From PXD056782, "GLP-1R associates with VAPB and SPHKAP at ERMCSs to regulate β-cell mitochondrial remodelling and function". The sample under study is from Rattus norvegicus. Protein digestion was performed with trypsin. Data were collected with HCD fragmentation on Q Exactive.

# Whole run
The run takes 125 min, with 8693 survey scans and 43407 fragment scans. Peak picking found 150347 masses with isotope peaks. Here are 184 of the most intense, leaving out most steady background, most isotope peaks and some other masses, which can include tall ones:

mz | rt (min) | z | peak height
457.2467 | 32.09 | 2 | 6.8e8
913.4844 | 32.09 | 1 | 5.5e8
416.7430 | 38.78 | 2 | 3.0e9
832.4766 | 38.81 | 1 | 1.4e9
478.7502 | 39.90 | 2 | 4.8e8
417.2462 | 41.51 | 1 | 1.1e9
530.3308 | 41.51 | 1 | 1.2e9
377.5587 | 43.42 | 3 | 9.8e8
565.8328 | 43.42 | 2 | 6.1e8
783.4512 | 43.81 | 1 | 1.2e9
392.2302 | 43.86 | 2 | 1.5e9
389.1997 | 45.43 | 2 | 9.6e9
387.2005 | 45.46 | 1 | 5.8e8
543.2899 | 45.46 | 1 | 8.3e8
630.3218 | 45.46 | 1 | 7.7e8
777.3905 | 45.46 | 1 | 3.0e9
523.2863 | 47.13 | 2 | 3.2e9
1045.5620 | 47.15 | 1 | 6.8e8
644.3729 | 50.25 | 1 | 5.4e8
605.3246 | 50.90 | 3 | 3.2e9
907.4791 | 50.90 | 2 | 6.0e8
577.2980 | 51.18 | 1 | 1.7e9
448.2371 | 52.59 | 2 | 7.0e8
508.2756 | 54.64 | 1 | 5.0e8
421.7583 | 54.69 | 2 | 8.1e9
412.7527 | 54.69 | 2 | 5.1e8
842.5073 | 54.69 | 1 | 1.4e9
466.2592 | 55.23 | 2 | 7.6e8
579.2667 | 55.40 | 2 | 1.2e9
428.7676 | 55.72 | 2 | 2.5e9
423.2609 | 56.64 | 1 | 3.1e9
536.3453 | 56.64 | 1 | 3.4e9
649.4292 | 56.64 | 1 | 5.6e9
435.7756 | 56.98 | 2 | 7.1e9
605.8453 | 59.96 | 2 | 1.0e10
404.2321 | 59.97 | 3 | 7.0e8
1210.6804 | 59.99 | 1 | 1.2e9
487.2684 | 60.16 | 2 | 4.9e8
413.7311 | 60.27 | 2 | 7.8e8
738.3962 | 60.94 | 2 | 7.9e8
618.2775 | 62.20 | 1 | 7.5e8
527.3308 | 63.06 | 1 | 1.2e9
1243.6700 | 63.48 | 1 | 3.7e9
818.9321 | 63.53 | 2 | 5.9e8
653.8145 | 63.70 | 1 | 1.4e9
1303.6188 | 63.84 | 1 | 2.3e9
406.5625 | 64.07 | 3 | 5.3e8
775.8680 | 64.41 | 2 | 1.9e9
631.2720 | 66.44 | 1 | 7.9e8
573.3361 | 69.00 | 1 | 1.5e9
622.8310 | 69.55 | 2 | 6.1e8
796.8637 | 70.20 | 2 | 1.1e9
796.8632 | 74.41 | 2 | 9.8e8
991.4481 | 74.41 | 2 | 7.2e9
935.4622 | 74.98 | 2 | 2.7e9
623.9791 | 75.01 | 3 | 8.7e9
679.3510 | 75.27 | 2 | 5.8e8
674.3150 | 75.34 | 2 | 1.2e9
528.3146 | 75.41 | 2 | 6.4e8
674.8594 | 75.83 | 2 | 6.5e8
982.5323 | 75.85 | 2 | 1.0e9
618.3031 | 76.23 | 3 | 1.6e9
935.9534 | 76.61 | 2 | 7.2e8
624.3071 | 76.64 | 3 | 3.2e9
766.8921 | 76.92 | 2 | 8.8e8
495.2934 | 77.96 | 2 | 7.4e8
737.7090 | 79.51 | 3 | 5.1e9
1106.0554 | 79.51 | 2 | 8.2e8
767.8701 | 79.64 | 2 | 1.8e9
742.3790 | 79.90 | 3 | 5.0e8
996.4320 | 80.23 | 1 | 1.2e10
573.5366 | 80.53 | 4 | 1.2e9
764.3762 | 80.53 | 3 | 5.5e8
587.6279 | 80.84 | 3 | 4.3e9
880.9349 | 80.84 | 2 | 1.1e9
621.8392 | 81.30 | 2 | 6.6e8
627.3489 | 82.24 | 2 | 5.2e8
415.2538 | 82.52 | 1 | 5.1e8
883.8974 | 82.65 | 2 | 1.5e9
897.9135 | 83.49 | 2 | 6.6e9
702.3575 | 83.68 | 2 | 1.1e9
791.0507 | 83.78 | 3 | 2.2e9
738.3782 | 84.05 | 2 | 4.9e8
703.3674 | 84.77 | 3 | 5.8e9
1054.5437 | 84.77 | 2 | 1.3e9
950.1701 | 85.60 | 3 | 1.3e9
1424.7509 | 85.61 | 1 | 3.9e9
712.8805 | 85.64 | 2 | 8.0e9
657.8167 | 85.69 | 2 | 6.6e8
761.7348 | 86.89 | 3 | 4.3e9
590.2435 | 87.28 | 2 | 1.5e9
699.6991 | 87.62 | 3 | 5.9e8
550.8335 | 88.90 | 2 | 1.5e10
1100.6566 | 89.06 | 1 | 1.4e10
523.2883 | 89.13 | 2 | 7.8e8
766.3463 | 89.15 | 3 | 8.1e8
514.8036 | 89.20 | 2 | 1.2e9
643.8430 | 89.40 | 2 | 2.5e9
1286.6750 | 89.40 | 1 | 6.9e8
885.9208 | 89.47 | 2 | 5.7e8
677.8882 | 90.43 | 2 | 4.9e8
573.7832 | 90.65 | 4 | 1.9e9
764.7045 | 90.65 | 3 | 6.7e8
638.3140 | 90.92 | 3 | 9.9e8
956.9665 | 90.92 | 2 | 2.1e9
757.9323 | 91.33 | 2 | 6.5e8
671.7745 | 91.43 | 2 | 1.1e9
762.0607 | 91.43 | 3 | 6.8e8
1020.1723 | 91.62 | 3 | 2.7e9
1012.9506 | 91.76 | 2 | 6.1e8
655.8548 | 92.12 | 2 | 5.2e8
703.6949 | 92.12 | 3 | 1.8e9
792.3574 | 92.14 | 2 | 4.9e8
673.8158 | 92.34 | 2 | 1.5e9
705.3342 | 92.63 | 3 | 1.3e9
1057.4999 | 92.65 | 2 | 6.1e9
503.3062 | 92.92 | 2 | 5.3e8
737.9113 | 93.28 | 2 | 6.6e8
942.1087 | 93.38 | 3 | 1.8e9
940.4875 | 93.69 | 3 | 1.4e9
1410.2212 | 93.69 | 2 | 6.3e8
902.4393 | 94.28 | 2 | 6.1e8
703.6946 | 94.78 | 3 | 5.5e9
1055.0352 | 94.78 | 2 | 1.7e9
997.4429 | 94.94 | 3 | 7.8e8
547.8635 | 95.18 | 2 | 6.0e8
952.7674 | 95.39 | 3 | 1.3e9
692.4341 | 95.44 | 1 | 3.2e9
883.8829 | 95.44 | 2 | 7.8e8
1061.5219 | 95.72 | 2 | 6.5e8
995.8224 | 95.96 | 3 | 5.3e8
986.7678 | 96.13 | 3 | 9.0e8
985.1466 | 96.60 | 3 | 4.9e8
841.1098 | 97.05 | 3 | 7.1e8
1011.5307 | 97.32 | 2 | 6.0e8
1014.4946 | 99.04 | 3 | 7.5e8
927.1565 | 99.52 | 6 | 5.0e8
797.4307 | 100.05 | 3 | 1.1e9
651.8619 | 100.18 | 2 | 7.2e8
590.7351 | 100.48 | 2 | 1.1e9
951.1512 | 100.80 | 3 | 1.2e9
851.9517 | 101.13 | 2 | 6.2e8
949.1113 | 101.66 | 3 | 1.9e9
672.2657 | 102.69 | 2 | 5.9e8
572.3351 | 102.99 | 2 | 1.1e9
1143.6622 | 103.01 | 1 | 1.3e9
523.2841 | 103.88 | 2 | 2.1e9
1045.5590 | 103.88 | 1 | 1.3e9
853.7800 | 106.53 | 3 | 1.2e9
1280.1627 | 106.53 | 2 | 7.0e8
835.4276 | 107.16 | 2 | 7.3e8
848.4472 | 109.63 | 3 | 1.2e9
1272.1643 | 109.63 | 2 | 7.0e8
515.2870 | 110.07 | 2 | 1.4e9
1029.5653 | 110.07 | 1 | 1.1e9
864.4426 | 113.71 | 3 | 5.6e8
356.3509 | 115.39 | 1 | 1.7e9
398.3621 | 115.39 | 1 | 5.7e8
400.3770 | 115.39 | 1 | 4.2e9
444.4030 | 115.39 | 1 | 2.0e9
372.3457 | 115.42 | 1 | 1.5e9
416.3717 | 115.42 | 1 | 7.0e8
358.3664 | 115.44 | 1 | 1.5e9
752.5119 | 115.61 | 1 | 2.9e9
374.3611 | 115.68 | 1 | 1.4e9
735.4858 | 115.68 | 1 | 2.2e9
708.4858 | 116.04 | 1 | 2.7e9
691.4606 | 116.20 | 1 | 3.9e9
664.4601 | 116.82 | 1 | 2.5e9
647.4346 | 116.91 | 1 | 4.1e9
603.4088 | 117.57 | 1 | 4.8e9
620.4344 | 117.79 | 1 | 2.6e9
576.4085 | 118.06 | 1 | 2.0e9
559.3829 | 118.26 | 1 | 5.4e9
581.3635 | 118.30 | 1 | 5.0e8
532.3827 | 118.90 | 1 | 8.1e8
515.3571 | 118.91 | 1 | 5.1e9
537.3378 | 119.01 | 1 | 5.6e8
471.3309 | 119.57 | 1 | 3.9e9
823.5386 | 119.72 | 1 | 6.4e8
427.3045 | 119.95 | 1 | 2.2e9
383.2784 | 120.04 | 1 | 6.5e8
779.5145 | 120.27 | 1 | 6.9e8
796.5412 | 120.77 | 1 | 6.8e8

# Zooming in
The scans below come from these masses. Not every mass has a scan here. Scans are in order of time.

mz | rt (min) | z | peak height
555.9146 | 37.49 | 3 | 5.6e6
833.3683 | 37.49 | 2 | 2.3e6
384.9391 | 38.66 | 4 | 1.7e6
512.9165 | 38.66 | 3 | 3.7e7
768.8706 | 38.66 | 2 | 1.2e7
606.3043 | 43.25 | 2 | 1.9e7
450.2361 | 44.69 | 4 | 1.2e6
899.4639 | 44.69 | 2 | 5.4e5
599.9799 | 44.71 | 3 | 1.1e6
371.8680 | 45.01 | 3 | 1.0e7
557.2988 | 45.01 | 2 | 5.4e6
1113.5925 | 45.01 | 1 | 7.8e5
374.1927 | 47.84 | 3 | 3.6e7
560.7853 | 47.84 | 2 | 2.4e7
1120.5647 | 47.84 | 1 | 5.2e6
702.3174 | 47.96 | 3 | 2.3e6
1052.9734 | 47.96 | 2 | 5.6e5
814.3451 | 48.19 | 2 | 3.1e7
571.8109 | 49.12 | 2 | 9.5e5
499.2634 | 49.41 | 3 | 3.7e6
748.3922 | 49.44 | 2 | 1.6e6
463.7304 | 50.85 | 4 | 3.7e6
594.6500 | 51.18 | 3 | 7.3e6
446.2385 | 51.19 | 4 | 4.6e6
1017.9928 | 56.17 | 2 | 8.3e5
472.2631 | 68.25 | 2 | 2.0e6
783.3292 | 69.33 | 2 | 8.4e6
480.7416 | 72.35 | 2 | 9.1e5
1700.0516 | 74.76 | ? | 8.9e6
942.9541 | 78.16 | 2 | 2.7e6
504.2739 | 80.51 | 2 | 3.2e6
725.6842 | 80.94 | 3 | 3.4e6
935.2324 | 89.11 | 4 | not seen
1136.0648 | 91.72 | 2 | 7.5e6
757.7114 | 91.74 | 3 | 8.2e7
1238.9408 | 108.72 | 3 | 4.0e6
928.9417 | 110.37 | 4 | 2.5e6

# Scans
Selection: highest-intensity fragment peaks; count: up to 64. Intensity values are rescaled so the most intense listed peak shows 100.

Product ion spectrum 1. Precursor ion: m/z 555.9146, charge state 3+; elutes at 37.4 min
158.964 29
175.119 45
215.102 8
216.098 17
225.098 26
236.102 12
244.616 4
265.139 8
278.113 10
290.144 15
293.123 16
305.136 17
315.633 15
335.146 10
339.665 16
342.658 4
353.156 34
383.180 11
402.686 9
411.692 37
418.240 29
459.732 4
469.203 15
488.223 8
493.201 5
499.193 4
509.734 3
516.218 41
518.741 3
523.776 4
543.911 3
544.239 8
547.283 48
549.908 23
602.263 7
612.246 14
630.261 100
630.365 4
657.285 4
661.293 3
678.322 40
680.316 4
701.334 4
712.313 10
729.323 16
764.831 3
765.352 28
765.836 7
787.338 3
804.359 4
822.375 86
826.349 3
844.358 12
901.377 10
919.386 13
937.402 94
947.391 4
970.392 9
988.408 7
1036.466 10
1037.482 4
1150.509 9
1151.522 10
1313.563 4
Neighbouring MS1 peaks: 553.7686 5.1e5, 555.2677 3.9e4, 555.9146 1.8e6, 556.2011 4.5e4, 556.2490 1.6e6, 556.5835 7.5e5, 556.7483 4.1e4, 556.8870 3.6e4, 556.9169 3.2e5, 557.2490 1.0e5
Potential peptides:
1. HSQYNVDGSMEKDR | 0.99
Peaks accounted for: 175.119 -> y1, 290.144 -> y2, 418.240 -> y3, 547.283 -> y4, 678.322 -> y5, 339.665 -> y5^2, 765.352 -> y6, 383.180 -> y6^2, 822.375 -> y7, 411.692 -> y7^2, 937.402 -> y8, 469.203 -> y8^2, 1036.466 -> y9, 518.741 -> y9^2, 1150.509 -> y10, 1313.563 -> y11, 657.285 -> y11^2, 764.831 -> y13^2, 225.098 -> b2, 353.156 -> b3, 516.218 -> b4, 630.261 -> b5, 315.633 -> b5^2, 729.323 -> b6, 844.358 -> b7, 901.377 -> b8, 988.408 -> b9, 265.139 -> y4-H2O^2, 661.293 -> y5-NH3, 804.359 -> y7-H2O, 402.686 -> y7-H2O^2, 919.386 -> y8-H2O, 509.734 -> y9-H2O^2, 335.146 -> b3-H2O, 499.193 -> b4-NH3, 612.246 -> b5-H2O, 712.313 -> b6-NH3, 826.349 -> b7-H2O, 970.392 -> b9-H2O, 488.223 -> a4, 602.263 -> a5, 701.334 -> a6, 549.908 -> precursor-H2O^3, 215.102 -> VD internal, 216.098 -> SQ internal, 278.113 -> YN internal, 493.201 -> SQYN internal, 1151.522 -> y10+i

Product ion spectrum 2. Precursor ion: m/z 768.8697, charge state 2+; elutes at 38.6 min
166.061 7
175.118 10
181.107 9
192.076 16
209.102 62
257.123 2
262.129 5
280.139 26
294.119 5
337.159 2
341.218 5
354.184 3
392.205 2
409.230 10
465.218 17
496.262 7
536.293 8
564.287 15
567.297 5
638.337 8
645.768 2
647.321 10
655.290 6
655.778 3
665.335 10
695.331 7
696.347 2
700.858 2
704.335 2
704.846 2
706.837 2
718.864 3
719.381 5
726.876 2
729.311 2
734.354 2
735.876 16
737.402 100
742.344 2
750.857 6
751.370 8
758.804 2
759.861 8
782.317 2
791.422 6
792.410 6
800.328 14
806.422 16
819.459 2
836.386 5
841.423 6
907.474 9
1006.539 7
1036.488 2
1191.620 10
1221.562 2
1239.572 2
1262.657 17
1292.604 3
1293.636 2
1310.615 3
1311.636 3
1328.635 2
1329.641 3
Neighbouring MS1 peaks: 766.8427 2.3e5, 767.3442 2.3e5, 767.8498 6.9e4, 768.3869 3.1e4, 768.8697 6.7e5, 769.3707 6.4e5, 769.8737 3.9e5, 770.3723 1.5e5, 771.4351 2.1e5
Potential peptides:
1. AHAGQVTC(diox)VAASPHR | 0.90
Peaks accounted for: 175.118 -> y1, 409.230 -> y3, 496.262 -> y4, 567.297 -> y5, 638.337 -> y6, 737.402 -> y7, 1328.635 -> y13, 209.102 -> b2, 280.139 -> b3, 337.159 -> b4, 465.218 -> b5, 564.287 -> b6, 665.335 -> b7, 800.328 -> b8, 392.205 -> y3-NH3, 1239.572 -> y12-H2O, 1310.615 -> y13-H2O, 262.129 -> b3-H2O, 647.321 -> b7-H2O, 782.317 -> b8-H2O, 181.107 -> a2, 536.293 -> a6, 759.861 -> precursor-H2O^2, 257.123 -> AGQ internal, 1329.641 -> y13+i

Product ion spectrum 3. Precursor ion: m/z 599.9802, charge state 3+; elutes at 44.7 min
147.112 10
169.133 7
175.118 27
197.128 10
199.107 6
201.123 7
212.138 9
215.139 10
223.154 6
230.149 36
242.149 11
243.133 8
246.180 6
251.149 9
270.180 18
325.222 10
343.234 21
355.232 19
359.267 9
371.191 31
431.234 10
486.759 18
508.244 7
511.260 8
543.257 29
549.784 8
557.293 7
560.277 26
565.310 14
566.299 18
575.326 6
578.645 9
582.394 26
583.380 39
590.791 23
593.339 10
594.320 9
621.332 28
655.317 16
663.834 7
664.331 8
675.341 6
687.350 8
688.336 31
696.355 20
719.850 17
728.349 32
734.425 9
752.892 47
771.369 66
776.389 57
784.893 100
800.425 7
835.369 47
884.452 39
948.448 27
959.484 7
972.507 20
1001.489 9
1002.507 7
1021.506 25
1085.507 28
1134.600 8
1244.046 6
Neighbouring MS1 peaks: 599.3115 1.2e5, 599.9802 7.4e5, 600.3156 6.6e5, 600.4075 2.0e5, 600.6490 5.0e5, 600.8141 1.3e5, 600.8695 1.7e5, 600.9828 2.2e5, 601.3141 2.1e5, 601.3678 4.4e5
Potential peptides:
1. TKLEQLHIM(ox)QEQQR | 0.99
Peaks accounted for: 175.118 -> y1, 431.234 -> y3, 560.277 -> y4, 688.336 -> y5, 835.369 -> y6, 948.448 -> y7, 1085.507 -> y8, 543.257 -> y8^2, 663.834 -> y10^2, 728.349 -> y11^2, 784.893 -> y12^2, 566.299 -> y13^3, 230.149 -> b2, 343.234 -> b3, 771.369 -> y6-CH4SO, 884.452 -> y7-CH4SO, 511.260 -> y8-CH4SO^2, 1134.600 -> y9-CH4SO, 590.791 -> y9-H2O^2, 655.317 -> y10-NH3^2, 696.355 -> y11-CH4SO^2, 752.892 -> y12-CH4SO^2, 776.389 -> y12-NH3^2, 212.138 -> b2-H2O, 325.222 -> b3-H2O, 675.341 -> b11-H2O^2, 578.645 -> precursor-CH4SO^3, 215.139 -> LE-CO internal, 223.154 -> LH-CO internal, 242.149 -> QL internal, 243.133 -> LE internal, 251.149 -> LH internal, 371.191 -> LEQ internal, 664.331 -> y10^2+i

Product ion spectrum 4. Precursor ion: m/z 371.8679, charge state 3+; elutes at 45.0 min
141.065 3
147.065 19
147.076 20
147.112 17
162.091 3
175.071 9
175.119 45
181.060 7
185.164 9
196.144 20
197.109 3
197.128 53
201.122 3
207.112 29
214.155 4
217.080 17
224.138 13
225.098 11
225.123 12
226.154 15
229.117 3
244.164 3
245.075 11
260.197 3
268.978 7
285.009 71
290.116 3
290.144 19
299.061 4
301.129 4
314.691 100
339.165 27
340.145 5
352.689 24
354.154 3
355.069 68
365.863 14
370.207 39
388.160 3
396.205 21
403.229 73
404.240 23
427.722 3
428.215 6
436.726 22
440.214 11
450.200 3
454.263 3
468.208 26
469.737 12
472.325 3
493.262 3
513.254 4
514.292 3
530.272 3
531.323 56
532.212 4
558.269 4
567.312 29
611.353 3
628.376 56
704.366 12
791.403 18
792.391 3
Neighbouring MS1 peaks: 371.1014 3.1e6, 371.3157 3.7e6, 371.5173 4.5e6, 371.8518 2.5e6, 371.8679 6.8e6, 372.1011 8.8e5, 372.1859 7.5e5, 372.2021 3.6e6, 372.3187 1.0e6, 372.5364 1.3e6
Potential peptides:
1. QLDEPKLDR | 0.99
Peaks accounted for: 175.119 -> y1, 290.144 -> y2, 403.229 -> y3, 531.323 -> y4, 628.376 -> y5, 314.691 -> y5^2, 436.726 -> y7^2, 514.292 -> y4-NH3, 611.353 -> y5-NH3, 370.207 -> y6-H2O^2, 427.722 -> y7-H2O^2, 428.215 -> y7-NH3^2, 224.138 -> b2-H2O, 225.123 -> b2-NH3, 339.165 -> b3-H2O, 340.145 -> b3-NH3, 468.208 -> b4-H2O, 214.155 -> a2, 365.863 -> precursor-H2O^3, 201.122 -> LD-CO internal, 217.080 -> DE-CO internal, 226.154 -> PK internal, 229.117 -> LD internal, 245.075 -> DE internal, 454.263 -> PKLD internal

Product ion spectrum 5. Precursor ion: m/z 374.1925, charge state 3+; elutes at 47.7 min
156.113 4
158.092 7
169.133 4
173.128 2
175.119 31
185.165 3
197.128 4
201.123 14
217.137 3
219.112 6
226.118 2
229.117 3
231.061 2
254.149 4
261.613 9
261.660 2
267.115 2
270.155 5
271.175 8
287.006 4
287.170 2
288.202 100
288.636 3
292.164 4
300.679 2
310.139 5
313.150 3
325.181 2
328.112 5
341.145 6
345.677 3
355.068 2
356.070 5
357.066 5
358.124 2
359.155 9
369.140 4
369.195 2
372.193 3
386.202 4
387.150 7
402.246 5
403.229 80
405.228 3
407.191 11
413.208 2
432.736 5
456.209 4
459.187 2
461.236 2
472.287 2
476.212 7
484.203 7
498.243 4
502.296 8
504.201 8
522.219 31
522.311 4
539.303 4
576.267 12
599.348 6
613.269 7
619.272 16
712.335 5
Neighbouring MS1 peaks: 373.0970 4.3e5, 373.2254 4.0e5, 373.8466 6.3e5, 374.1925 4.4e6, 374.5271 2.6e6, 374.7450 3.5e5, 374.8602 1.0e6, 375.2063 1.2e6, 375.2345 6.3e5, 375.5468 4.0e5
Potential peptides:
1. YKDDPVDLR | 0.99
Peaks accounted for: 175.119 -> y1, 288.202 -> y2, 403.229 -> y3, 502.296 -> y4, 599.348 -> y5, 292.164 -> b2, 407.191 -> b3, 522.219 -> b4, 261.613 -> b4^2, 619.272 -> b5, 310.139 -> b5^2, 158.092 -> y1-NH3, 271.175 -> y2-NH3, 386.202 -> y3-NH3, 169.133 -> PV-CO internal, 197.128 -> PV internal, 201.123 -> DL-CO internal, 229.117 -> DL internal, 231.061 -> DD internal, 328.112 -> DDP internal, 359.155 -> KDD internal, 456.209 -> KDDP internal

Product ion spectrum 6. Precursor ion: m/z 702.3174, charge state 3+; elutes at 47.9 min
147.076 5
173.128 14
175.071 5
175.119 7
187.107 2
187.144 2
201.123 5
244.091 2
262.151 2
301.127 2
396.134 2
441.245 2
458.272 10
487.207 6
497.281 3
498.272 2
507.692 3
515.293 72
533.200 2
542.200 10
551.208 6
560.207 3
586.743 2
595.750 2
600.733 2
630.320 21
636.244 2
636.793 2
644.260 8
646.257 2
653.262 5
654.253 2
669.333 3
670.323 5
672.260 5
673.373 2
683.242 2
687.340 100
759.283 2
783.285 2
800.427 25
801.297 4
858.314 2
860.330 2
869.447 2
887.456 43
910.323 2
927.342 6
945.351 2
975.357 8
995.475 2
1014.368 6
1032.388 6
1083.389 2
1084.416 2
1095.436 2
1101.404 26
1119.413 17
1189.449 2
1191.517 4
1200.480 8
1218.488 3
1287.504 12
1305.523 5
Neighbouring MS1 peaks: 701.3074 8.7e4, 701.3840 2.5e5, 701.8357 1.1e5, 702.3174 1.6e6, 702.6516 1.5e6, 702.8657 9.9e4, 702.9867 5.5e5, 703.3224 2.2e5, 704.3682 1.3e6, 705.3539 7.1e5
Potential peptides:
1. SSSGSEHSTDGSVSLGDGPVSR | 0.99
Peaks accounted for: 175.119 -> y1, 262.151 -> y2, 458.272 -> y4, 515.293 -> y5, 630.320 -> y6, 687.340 -> y7, 800.427 -> y8, 887.456 -> y9, 175.071 -> b2, 672.260 -> b7, 759.283 -> b8, 860.330 -> b9, 975.357 -> b10, 1032.388 -> b11, 1119.413 -> b12, 560.207 -> b12^2, 1218.488 -> b13, 1305.523 -> b14, 653.262 -> b14^2, 441.245 -> y4-NH3, 497.281 -> y5-H2O, 498.272 -> y5-NH3, 669.333 -> y7-H2O, 670.323 -> y7-NH3, 869.447 -> y9-H2O, 244.091 -> b3-H2O, 654.253 -> b7-H2O, 1014.368 -> b11-H2O, 507.692 -> b11-H2O^2, 1101.404 -> b12-H2O, 551.208 -> b12-H2O^2, 1200.480 -> b13-H2O, 600.733 -> b13-H2O^2, 1287.504 -> b14-H2O, 644.260 -> b14-H2O^2, 147.076 -> a2, 173.128 -> SL-CO internal, 187.107 -> SV internal, 201.123 -> SL internal

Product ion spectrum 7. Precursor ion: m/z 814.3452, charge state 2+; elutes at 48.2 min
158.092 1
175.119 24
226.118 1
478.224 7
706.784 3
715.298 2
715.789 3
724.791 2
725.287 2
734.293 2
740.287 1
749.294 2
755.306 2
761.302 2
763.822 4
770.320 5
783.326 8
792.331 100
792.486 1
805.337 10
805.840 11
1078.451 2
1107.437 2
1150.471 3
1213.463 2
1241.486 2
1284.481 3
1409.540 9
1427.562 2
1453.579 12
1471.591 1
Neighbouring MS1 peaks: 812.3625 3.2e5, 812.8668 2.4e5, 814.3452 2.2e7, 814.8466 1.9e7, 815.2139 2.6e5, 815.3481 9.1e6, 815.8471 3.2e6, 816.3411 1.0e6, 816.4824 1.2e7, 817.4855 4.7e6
Potential peptides:
1. TPQASTYSYETSDR + a sodium ion in place of a proton (+21.982 Da) (site open) | 0.40
Peaks accounted for: 175.119 -> y1, 478.224 -> y4, 715.298 -> y12^2, 763.822 -> y13^2, 1150.471 -> b10, 1453.579 -> b13, 158.092 -> y1-NH3, 1213.463 -> y10-NH3, 1284.481 -> y11-NH3, 706.784 -> y12-NH3^2, 755.306 -> y13-NH3^2, 805.337 -> precursor-H2O^2, 805.840 -> precursor-NH3^2

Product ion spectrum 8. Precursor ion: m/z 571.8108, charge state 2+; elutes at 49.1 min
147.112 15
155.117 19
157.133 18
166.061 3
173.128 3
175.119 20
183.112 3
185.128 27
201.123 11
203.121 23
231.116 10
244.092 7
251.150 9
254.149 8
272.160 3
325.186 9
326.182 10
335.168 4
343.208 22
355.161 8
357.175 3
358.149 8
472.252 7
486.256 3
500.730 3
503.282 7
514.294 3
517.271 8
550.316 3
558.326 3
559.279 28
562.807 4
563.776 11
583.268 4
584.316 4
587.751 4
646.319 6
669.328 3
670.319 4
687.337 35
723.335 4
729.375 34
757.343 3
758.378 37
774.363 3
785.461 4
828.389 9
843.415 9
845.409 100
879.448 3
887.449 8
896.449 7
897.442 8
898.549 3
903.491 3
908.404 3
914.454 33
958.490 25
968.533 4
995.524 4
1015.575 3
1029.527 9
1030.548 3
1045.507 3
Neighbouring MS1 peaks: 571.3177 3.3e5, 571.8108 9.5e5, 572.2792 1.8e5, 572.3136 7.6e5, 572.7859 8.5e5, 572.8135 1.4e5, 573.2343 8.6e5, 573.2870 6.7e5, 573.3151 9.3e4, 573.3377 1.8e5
Potential peptides:
1. LAISAQSEPAR | 0.99
Peaks accounted for: 175.119 -> y1, 343.208 -> y3, 472.252 -> y4, 559.279 -> y5, 687.337 -> y6, 758.378 -> y7, 845.409 -> y8, 958.490 -> y9, 1029.527 -> y10, 185.128 -> b2, 326.182 -> y3-NH3, 669.328 -> y6-H2O, 670.319 -> y6-NH3, 335.168 -> y6-H2O^2, 828.389 -> y8-NH3, 879.448 -> b9-H2O, 157.133 -> a2, 562.807 -> precursor-H2O^2, 173.128 -> IS-CO internal, 183.112 -> IS-H2O internal, 201.123 -> IS internal, 254.149 -> AIS-H2O internal, 272.160 -> AIS internal

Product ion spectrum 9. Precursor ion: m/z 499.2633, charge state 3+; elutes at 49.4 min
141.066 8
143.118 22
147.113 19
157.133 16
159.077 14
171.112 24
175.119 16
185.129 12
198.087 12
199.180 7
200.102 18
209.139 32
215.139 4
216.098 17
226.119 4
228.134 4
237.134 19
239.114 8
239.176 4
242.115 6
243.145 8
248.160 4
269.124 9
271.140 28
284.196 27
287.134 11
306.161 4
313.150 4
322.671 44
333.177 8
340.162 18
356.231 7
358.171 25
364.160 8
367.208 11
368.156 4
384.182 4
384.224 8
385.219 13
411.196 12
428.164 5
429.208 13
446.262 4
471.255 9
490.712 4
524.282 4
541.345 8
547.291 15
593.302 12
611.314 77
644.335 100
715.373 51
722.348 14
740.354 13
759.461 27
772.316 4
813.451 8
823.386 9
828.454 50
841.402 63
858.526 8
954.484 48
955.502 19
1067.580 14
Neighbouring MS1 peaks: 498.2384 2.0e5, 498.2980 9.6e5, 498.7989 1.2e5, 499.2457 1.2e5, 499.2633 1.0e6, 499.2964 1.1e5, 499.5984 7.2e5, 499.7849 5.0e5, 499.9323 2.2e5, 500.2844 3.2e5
Potential peptides:
1. ASGAAAIITEPEHTK | 0.99
Peaks accounted for: 147.113 -> y1, 248.160 -> y2, 385.219 -> y3, 611.314 -> y5, 306.161 -> y5^2, 740.354 -> y6, 841.402 -> y7, 954.484 -> y8, 1067.580 -> y9, 159.077 -> b2, 216.098 -> b3, 287.134 -> b4, 358.171 -> b5, 429.208 -> b6, 367.208 -> y3-H2O, 593.302 -> y5-H2O, 722.348 -> y6-H2O, 823.386 -> y7-H2O, 141.066 -> b2-H2O, 198.087 -> b3-H2O, 269.124 -> b4-H2O, 340.162 -> b5-H2O, 411.196 -> b6-H2O, 524.282 -> b7-H2O, 157.133 -> AI-CO internal, 185.129 -> AI internal, 200.102 -> GAA internal, 215.139 -> IT internal, 239.114 -> HT internal, 271.140 -> GAAA internal, 364.160 -> PEH internal, 368.156 -> EHT internal
Probable second peptide in the scan: HVLVTLGEK (2+), giving 237.134 -> b2, 333.177 -> y3, 446.262 -> y4, 759.461 -> y7, 858.526 -> y8

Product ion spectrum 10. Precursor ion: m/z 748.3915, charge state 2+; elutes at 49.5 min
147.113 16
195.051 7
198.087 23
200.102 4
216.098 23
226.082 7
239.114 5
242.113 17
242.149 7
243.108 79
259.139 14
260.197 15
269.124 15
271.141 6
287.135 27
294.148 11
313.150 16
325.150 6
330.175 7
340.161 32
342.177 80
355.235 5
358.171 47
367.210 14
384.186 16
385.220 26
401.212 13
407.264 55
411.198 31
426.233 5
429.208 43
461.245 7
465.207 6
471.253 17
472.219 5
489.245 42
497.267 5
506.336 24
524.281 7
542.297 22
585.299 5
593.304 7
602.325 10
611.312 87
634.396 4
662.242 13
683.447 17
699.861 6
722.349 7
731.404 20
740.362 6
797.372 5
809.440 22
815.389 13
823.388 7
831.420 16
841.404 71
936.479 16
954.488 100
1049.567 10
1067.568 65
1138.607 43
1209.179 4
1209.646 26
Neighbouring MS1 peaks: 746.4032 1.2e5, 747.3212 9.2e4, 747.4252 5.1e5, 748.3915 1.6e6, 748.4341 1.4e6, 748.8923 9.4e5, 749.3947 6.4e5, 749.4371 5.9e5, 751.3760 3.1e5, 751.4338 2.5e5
Same neutral mass as scan 9, at another charge and at about the same time. The peaks in common include that scan's b6, y1, y3, y5, y6, y7, y8 and y9.
Potential peptides:
1. ASGAAAIITEPEHTK | 0.99
Peaks accounted for: 147.113 -> y1, 385.220 -> y3, 611.312 -> y5, 740.362 -> y6, 841.404 -> y7, 954.488 -> y8, 1067.568 -> y9, 1138.607 -> y10, 1209.646 -> y11, 216.098 -> b3, 287.135 -> b4, 358.171 -> b5, 429.208 -> b6, 542.297 -> b7, 367.210 -> y3-H2O, 593.304 -> y5-H2O, 722.349 -> y6-H2O, 823.388 -> y7-H2O, 936.479 -> y8-H2O, 1049.567 -> y9-H2O, 198.087 -> b3-H2O, 269.124 -> b4-H2O, 340.161 -> b5-H2O, 411.198 -> b6-H2O, 524.281 -> b7-H2O, 259.139 -> a4, 330.175 -> a5, 401.212 -> a6, 200.102 -> GAA internal, 239.114 -> HT internal, 271.141 -> GAAA internal, 465.207 -> PEHT internal

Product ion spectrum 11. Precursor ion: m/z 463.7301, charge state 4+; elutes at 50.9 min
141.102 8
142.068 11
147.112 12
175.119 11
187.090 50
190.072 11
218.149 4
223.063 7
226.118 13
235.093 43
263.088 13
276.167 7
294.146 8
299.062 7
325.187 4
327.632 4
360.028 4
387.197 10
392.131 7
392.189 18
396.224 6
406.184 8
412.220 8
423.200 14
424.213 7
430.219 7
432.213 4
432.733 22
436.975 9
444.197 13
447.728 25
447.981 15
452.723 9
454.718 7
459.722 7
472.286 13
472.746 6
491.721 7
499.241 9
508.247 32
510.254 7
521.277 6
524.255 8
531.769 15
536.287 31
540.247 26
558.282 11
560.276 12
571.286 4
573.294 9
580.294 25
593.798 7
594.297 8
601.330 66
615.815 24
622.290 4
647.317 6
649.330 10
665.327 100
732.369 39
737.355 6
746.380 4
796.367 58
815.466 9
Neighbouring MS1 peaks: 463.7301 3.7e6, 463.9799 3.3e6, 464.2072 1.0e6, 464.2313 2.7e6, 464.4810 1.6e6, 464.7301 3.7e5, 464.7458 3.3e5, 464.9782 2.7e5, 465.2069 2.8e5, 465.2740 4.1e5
Potential peptides: unassigned

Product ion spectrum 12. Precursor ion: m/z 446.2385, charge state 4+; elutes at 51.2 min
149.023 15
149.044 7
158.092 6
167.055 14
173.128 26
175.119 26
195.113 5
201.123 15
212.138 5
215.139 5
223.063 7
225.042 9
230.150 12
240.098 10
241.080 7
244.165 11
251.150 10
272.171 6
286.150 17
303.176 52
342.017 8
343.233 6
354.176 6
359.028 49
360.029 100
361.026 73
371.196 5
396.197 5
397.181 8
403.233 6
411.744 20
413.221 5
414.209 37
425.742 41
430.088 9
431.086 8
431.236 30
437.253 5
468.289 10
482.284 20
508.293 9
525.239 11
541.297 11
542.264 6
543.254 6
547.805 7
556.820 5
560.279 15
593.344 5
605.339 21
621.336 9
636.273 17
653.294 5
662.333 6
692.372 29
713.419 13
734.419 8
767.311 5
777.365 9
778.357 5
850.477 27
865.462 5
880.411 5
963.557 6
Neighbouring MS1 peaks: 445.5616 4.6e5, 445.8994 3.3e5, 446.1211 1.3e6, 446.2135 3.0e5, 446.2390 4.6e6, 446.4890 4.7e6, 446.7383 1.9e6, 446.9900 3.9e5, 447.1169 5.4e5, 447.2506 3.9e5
Against scan 3, this peptide measures about 15.99 Da lighter. Recurring here: that scan's b2, b3, y1, y3 and y4.
Potential peptides:
1. TKLEQLHIMQEQQR | 0.99
Peaks accounted for: 175.119 -> y1, 303.176 -> y2, 431.236 -> y3, 560.279 -> y4, 230.150 -> b2, 343.233 -> b3, 713.419 -> b6, 850.477 -> b7, 425.742 -> b7^2, 963.557 -> b8, 482.284 -> b8^2, 547.805 -> b9^2, 158.092 -> y1-NH3, 286.150 -> y2-NH3, 414.209 -> y3-NH3, 542.264 -> y4-H2O, 543.254 -> y4-NH3, 212.138 -> b2-H2O

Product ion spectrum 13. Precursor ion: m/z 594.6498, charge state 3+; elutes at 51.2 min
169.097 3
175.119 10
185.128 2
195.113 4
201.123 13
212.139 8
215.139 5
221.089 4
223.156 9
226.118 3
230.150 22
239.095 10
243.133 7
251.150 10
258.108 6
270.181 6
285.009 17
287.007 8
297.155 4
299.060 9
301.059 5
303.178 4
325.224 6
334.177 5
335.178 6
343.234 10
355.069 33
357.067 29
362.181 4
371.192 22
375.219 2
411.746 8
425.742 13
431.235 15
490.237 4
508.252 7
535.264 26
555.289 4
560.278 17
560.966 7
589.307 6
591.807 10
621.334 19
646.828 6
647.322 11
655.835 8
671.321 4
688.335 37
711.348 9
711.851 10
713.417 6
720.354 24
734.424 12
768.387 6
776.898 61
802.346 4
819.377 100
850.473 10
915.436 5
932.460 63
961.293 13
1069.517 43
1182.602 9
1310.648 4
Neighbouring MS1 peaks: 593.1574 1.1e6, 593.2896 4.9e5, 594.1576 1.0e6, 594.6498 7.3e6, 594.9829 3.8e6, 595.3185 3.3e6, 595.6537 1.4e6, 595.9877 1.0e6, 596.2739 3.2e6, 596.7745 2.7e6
Same neutral mass as scan 12, in a different charge state and at about the same time. Shared peaks include that scan's b3, b6, b7, b7^2, y1, y2, y3 and y4.
Potential peptides:
1. TKLEQLHIMQEQQR | 0.99
Peaks accounted for: 175.119 -> y1, 303.178 -> y2, 431.235 -> y3, 560.278 -> y4, 688.335 -> y5, 819.377 -> y6, 932.460 -> y7, 1069.517 -> y8, 535.264 -> y8^2, 1182.602 -> y9, 591.807 -> y9^2, 655.835 -> y10^2, 720.354 -> y11^2, 776.898 -> y12^2, 560.966 -> y13^3, 230.150 -> b2, 343.234 -> b3, 713.417 -> b6, 850.473 -> b7, 425.742 -> b7^2, 802.346 -> y6-NH3, 915.436 -> y7-NH3, 646.828 -> y10-H2O^2, 647.322 -> y10-NH3^2, 711.348 -> y11-H2O^2, 768.387 -> y12-NH3^2, 212.139 -> b2-H2O, 325.224 -> b3-H2O, 215.139 -> LE-CO internal, 223.156 -> LH-CO internal, 243.133 -> LE internal, 251.150 -> LH internal, 258.108 -> EQ internal, 371.192 -> LEQ internal, 508.252 -> EQLH internal, 711.851 -> y11-H2O^2+i

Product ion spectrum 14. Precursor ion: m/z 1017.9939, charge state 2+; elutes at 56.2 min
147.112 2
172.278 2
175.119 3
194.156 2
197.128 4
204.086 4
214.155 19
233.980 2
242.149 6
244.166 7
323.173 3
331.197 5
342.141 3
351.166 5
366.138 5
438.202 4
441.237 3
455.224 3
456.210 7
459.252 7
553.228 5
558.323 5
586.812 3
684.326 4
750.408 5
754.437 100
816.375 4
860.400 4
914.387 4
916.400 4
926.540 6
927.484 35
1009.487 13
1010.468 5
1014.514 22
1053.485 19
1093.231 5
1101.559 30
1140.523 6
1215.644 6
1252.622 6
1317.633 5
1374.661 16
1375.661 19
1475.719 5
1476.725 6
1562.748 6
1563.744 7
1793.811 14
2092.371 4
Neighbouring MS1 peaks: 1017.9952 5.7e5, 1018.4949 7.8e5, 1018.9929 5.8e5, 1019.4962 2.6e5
Potential peptides:
1. QISGSSTGCLSSPNASVQSPK | 0.99
Peaks accounted for: 147.112 -> y1, 244.166 -> y2, 331.197 -> y3, 459.252 -> y4, 558.323 -> y5, 927.484 -> y9, 1014.514 -> y10, 1101.559 -> y11, 1317.633 -> y13, 1374.661 -> y14, 1475.719 -> y15, 1562.748 -> y16, 1793.811 -> y19, 242.149 -> b2, 441.237 -> y4-H2O, 816.375 -> y17-H2O^2, 455.224 -> b5-H2O, 456.210 -> b5-NH3, 214.155 -> a2, 1009.487 -> precursor-NH3^2, 1375.661 -> y14+i, 1476.725 -> y15+i, 1563.744 -> y16+i

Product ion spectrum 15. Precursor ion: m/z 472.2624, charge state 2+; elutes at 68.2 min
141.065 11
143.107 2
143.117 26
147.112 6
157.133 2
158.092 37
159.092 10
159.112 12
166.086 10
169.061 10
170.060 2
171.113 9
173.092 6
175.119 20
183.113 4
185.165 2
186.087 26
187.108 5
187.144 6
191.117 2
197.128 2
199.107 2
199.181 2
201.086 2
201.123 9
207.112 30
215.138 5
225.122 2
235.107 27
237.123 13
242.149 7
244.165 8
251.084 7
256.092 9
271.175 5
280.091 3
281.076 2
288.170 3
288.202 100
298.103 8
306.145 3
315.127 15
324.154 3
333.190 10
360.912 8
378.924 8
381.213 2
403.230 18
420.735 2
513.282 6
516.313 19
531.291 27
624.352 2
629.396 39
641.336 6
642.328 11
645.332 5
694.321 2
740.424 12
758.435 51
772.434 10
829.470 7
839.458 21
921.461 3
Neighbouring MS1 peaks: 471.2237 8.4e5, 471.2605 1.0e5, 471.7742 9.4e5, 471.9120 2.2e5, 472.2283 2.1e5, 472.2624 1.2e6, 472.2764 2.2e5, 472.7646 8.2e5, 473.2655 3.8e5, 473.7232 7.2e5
Potential peptides:
1. NAELIDLR | 0.99
Peaks accounted for: 175.119 -> y1, 288.202 -> y2, 403.230 -> y3, 516.313 -> y4, 629.396 -> y5, 758.435 -> y6, 829.470 -> y7, 186.087 -> b2, 315.127 -> b3, 271.175 -> y2-NH3, 740.424 -> y6-H2O, 169.061 -> b2-NH3, 298.103 -> b3-NH3, 158.092 -> a2, 173.092 -> AE-CO internal, 201.086 -> AE internal

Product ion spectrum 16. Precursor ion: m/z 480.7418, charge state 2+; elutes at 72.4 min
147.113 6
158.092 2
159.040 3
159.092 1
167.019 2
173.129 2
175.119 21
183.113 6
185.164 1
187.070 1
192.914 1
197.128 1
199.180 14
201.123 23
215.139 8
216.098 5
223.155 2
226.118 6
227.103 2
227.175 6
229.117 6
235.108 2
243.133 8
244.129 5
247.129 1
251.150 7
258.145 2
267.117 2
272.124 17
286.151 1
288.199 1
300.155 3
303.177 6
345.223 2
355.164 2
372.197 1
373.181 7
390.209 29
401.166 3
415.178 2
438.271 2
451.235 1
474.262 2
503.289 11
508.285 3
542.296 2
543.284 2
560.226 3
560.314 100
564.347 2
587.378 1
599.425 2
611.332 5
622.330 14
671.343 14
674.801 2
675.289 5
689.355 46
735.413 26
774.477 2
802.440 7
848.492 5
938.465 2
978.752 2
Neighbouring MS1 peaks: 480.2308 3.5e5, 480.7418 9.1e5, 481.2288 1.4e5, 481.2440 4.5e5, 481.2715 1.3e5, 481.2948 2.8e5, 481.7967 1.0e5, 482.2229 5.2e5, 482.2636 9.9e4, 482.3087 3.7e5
Potential peptides:
1. (carb)-DLEGLSQR | 0.90
Peaks accounted for: 175.119 -> y1, 303.177 -> y2, 390.209 -> y3, 503.289 -> y4, 560.314 -> y5, 689.355 -> y6, 802.440 -> y7, 159.040 -> b1, 272.124 -> b2, 401.166 -> b3, 158.092 -> y1-NH3, 286.151 -> y2-NH3, 372.197 -> y3-H2O, 373.181 -> y3-NH3, 543.284 -> y5-NH3, 671.343 -> y6-H2O, 244.129 -> a2, 173.129 -> LS-CO internal, 183.113 -> LS-H2O internal, 187.070 -> EG internal, 201.123 -> LS internal, 215.139 -> LE-CO internal, 216.098 -> SQ internal, 243.133 -> LE internal, 258.145 -> GLS internal, 300.155 -> LEG internal

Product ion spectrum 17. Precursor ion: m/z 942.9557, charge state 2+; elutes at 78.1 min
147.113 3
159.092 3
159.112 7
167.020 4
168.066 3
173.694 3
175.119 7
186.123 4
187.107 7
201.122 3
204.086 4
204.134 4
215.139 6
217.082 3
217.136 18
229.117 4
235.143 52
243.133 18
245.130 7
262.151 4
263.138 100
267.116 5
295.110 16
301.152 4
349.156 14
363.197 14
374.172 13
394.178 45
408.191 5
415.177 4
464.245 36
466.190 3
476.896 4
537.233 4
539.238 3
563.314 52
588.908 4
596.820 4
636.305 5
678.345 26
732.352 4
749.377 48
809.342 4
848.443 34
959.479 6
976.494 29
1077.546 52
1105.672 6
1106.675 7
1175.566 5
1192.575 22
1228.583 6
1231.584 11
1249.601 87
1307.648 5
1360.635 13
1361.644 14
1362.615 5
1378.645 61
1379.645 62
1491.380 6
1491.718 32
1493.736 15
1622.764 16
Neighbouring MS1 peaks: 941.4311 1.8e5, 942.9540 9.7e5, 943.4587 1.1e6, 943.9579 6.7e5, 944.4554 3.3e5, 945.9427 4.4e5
Potential peptides:
1. VYMLEGDTQVADVTTSR | 0.99
Peaks accounted for: 175.119 -> y1, 262.151 -> y2, 363.197 -> y3, 464.245 -> y4, 563.314 -> y5, 678.345 -> y6, 749.377 -> y7, 848.443 -> y8, 976.494 -> y9, 1077.546 -> y10, 1192.575 -> y11, 1249.601 -> y12, 1378.645 -> y13, 1491.718 -> y14, 1622.764 -> y15, 263.138 -> b2, 394.178 -> b3, 636.305 -> b5, 732.352 -> y7-NH3, 959.479 -> y9-NH3, 1231.584 -> y12-H2O, 1360.635 -> y13-H2O, 245.130 -> b2-H2O, 235.143 -> a2, 201.122 -> VT internal, 215.139 -> LE-CO internal, 217.082 -> DT internal, 243.133 -> LE internal, 267.116 -> YM-CO internal, 295.110 -> YM internal, 374.172 -> MLE internal, 408.191 -> YML internal, 537.233 -> YMLE internal, 1361.644 -> y13-H2O+i, 1379.645 -> y13+i

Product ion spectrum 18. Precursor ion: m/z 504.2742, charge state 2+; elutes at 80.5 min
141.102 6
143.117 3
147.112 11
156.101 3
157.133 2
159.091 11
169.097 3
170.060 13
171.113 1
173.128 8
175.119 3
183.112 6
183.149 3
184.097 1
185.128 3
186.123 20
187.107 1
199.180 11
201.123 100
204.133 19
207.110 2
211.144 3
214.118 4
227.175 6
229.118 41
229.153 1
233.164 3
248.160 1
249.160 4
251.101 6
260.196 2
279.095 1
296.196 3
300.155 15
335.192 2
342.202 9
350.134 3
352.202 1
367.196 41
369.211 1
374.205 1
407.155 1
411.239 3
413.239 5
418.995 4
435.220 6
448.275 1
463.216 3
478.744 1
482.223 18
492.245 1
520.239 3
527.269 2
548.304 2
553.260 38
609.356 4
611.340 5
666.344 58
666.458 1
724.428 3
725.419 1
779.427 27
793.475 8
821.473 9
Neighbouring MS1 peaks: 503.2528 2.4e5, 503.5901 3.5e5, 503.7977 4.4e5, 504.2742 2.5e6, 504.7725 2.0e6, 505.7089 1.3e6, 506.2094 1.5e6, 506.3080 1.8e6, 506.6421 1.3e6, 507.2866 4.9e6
Potential peptides:
1. DLILADYGK | 0.99
Peaks accounted for: 147.112 -> y1, 204.133 -> y2, 367.196 -> y3, 482.223 -> y4, 553.260 -> y5, 666.344 -> y6, 779.427 -> y7, 229.118 -> b2, 342.202 -> b3, 186.123 -> y2-H2O, 187.107 -> y2-NH3, 201.123 -> a2, 157.133 -> LA-CO internal, 185.128 -> LA internal, 199.180 -> LI-CO internal, 227.175 -> LI internal, 251.101 -> DY-CO internal, 279.095 -> DY internal, 300.155 -> LAD internal, 350.134 -> ADY internal, 407.155 -> ADYG internal, 413.239 -> ILAD internal, 463.216 -> LADY internal

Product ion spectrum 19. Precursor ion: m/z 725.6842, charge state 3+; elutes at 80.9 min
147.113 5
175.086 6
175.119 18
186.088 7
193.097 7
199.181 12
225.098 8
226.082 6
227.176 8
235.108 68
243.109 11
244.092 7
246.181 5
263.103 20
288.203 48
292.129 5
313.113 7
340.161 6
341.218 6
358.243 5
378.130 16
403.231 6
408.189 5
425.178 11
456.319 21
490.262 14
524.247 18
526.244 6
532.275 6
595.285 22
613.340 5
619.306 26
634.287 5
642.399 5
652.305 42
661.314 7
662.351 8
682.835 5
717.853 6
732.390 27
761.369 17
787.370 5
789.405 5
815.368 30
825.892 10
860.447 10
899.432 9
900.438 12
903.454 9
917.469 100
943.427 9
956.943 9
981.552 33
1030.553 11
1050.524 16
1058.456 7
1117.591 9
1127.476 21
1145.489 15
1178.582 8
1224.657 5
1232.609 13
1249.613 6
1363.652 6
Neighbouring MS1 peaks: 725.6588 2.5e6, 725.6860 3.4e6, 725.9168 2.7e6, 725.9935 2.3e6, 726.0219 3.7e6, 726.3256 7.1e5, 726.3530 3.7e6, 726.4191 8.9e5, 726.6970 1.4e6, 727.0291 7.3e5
Potential peptides:
1. HSAEVAGYQDSIGQLESDLR | 0.99
Peaks accounted for: 175.119 -> y1, 288.203 -> y2, 403.231 -> y3, 490.262 -> y4, 619.306 -> y5, 732.390 -> y6, 860.447 -> y7, 917.469 -> y8, 1030.553 -> y9, 1117.591 -> y10, 1232.609 -> y11, 225.098 -> b2, 425.178 -> b4, 524.247 -> b5, 595.285 -> b6, 652.305 -> b7, 815.368 -> b8, 408.189 -> b8^2, 943.427 -> b9, 1058.456 -> b10, 1145.489 -> b11, 900.438 -> y8-NH3, 1127.476 -> b11-H2O, 787.370 -> a8, 186.088 -> GQ internal, 244.092 -> QD internal, 292.129 -> YQ internal

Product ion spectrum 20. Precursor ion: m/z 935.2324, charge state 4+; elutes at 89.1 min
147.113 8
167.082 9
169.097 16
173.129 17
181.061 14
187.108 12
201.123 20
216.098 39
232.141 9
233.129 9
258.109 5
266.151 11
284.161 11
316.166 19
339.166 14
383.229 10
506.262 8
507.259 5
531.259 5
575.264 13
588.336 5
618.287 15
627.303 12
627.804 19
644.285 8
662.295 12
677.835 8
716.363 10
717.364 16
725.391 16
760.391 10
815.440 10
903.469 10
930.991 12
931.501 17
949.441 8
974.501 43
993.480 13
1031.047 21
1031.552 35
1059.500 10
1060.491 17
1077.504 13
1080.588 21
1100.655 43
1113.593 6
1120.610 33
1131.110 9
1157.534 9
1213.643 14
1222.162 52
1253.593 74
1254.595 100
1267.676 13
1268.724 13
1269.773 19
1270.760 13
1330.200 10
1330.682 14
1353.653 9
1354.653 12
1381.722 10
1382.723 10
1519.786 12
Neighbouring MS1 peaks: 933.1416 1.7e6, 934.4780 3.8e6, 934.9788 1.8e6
Potential peptides:
1. SQPAFMQSSLSQPSVVLSGTALHNFPAVQHQELAK via the M+3 peak | 0.90
Peaks accounted for: 147.113 -> y1, 588.336 -> y5, 725.391 -> y6, 1120.610 -> y10, 1267.676 -> y11, 1381.722 -> y12, 930.991 -> y17^2, 974.501 -> y18^2, 1031.047 -> y19^2, 1080.588 -> y20^2, 1222.162 -> y23^2, 216.098 -> b2, 531.259 -> b5, 662.295 -> b6, 1077.504 -> b10, 201.123 -> y2-NH3, 1213.643 -> y23-NH3^2, 644.285 -> b6-H2O, 1059.500 -> b10-H2O, 266.151 -> PSV-H2O internal, 284.161 -> PSV internal, 316.166 -> PAF internal, 383.229 -> PSVV internal, 575.264 -> PAFMQ internal, 931.501 -> y17^2+i, 1031.552 -> y19^2+i, 1382.723 -> y12+i

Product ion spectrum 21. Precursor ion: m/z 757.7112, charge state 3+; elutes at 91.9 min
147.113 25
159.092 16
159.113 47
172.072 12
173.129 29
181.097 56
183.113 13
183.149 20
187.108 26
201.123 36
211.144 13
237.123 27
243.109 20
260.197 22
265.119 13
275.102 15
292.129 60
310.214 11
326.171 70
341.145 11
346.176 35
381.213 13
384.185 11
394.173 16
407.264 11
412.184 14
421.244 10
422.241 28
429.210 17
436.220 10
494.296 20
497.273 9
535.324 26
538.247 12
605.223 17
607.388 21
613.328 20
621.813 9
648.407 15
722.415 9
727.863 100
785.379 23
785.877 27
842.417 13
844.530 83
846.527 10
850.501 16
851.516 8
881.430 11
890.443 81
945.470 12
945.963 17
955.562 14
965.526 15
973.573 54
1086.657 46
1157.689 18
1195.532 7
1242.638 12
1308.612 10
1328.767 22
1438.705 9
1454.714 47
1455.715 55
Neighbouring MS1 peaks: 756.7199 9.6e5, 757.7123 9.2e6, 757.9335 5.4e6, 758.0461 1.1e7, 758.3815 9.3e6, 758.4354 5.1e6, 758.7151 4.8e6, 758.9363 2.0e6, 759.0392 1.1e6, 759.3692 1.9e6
Potential peptides:
1. VTYQPLDPDNYDKDLSFIK | 0.99
Peaks accounted for: 147.113 -> y1, 260.197 -> y2, 407.264 -> y3, 494.296 -> y4, 607.388 -> y5, 722.415 -> y6, 850.501 -> y7, 965.526 -> y8, 1242.638 -> y10, 621.813 -> y10^2, 1454.714 -> y12, 727.863 -> y12^2, 785.379 -> y13^2, 890.443 -> y15^2, 201.123 -> b2, 881.430 -> y15-H2O^2, 945.470 -> y16-H2O^2, 945.963 -> y16-NH3^2, 183.113 -> b2-H2O, 346.176 -> b3-H2O, 173.129 -> a2, 326.171 -> PLD internal, 538.247 -> PLDPD internal, 605.223 -> PDNYD internal, 785.877 -> y13^2+i, 1455.715 -> y12+i

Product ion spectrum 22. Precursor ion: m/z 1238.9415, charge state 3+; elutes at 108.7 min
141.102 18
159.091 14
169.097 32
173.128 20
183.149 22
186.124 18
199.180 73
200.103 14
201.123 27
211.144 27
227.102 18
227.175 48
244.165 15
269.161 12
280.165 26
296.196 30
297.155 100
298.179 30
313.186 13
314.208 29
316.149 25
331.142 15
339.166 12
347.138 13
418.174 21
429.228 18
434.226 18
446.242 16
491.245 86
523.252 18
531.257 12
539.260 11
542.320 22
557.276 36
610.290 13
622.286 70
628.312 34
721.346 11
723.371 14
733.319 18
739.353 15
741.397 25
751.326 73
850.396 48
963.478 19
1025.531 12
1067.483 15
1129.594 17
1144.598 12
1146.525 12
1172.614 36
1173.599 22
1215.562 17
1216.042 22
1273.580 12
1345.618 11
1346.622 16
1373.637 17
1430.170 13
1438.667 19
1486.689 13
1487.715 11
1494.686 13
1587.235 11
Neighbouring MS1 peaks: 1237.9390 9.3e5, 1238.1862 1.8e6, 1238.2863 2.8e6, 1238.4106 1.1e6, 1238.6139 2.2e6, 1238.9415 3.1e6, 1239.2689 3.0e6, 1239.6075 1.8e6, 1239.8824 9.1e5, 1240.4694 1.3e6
Potential peptides:
1. IISLDPSDCLQPLSMQALPAQPESLCIVEMGGTEK via the M+1 peak | 0.55
2. IISLDPSDCLQPLSMQ(deam)ALPAQPESLCIVEMGGTEK | 0.10
3. IISLDPSDCLQ(deam)PLSMQALPAQPESLCIVEMGGTEK | 0.10
4. IISLDPSDCLQPLSMQALPAQ(deam)PESLCIVEMGGTEK | 0.10
Deamidation and a 13C precursor both add about 1 Da.
Peaks accounted for under the best match: 434.226 -> y4, 491.245 -> y5, 622.286 -> y6, 751.326 -> y7, 850.396 -> y8, 963.478 -> y9, 227.175 -> b2, 314.208 -> b3, 542.320 -> b5, 733.319 -> y7-H2O, 296.196 -> b3-H2O, 199.180 -> a2, 297.155 -> PAQ internal, 313.186 -> QAL internal, 316.149 -> SLD internal, 331.142 -> MQA internal, 347.138 -> SMQ internal, 418.174 -> SMQA internal, 523.252 -> PAQPE internal, 557.276 -> PLSMQ internal, 628.312 -> PLSMQA internal

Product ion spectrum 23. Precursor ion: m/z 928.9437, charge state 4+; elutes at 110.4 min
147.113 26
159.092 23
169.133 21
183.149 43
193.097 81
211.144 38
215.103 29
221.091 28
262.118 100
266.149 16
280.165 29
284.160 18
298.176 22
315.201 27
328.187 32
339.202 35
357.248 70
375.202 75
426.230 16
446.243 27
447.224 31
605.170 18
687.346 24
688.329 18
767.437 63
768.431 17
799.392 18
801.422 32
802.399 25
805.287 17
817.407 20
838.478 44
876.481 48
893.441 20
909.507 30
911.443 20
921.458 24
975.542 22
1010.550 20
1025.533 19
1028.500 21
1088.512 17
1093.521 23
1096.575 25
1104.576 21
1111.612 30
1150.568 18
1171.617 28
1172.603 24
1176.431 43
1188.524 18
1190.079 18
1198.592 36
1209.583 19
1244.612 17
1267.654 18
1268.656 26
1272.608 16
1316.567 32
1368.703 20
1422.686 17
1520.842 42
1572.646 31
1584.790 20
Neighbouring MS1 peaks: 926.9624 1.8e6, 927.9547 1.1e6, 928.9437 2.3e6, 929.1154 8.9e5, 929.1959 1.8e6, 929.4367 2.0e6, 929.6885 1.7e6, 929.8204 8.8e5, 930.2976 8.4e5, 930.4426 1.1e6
Potential peptides: no confident match

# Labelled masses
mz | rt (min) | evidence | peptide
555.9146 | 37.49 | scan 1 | HSQYNVDGSMEKDR
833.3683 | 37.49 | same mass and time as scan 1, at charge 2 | HSQYNVDGSMEKDR
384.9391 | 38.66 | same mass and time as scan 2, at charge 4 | AHAGQVTC(diox)VAASPHR
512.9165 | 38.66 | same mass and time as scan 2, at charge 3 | AHAGQVTC(diox)VAASPHR
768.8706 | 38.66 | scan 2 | AHAGQVTC(diox)VAASPHR
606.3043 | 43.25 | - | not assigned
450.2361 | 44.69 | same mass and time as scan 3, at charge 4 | TKLEQLHIM(ox)QEQQR
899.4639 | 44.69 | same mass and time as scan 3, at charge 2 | TKLEQLHIM(ox)QEQQR
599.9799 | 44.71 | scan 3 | TKLEQLHIM(ox)QEQQR
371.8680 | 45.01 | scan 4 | QLDEPKLDR
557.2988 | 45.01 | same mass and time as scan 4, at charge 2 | QLDEPKLDR
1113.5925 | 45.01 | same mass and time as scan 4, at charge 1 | QLDEPKLDR
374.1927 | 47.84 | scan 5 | YKDDPVDLR
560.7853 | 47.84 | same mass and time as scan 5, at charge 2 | YKDDPVDLR
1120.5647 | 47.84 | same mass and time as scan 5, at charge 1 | YKDDPVDLR
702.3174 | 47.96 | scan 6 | SSSGSEHSTDGSVSLGDGPVSR
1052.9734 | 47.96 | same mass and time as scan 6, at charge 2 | SSSGSEHSTDGSVSLGDGPVSR
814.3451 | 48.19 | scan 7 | TPQASTYSYETSDR and a sodium ion in place of a proton (+21.982 Da), position not fixed by the fragments (only a guess)
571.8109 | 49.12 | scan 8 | LAISAQSEPAR
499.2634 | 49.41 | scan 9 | ASGAAAIITEPEHTK
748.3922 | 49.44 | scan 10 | ASGAAAIITEPEHTK
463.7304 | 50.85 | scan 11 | not assigned
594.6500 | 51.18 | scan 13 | TKLEQLHIMQEQQR
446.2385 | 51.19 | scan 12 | TKLEQLHIMQEQQR
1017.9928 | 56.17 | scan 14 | QISGSSTGCLSSPNASVQSPK
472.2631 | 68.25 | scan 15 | NAELIDLR
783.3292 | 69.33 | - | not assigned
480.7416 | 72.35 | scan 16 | (carb)-DLEGLSQR
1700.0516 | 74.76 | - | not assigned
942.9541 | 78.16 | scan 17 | VYMLEGDTQVADVTTSR
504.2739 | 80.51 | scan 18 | DLILADYGK
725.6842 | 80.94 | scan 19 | HSAEVAGYQDSIGQLESDLR
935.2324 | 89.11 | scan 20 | SQPAFMQSSLSQPSVVLSGTALHNFPAVQHQELAK via the M+3 peak
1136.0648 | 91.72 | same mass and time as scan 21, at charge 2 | VTYQPLDPDNYDKDLSFIK
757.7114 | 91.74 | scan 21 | VTYQPLDPDNYDKDLSFIK
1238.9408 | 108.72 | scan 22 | IISLDPSDCLQPLSMQALPAQPESLCIVEMGGTEK via the M+1 peak (uncertain)
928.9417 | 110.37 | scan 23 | not assigned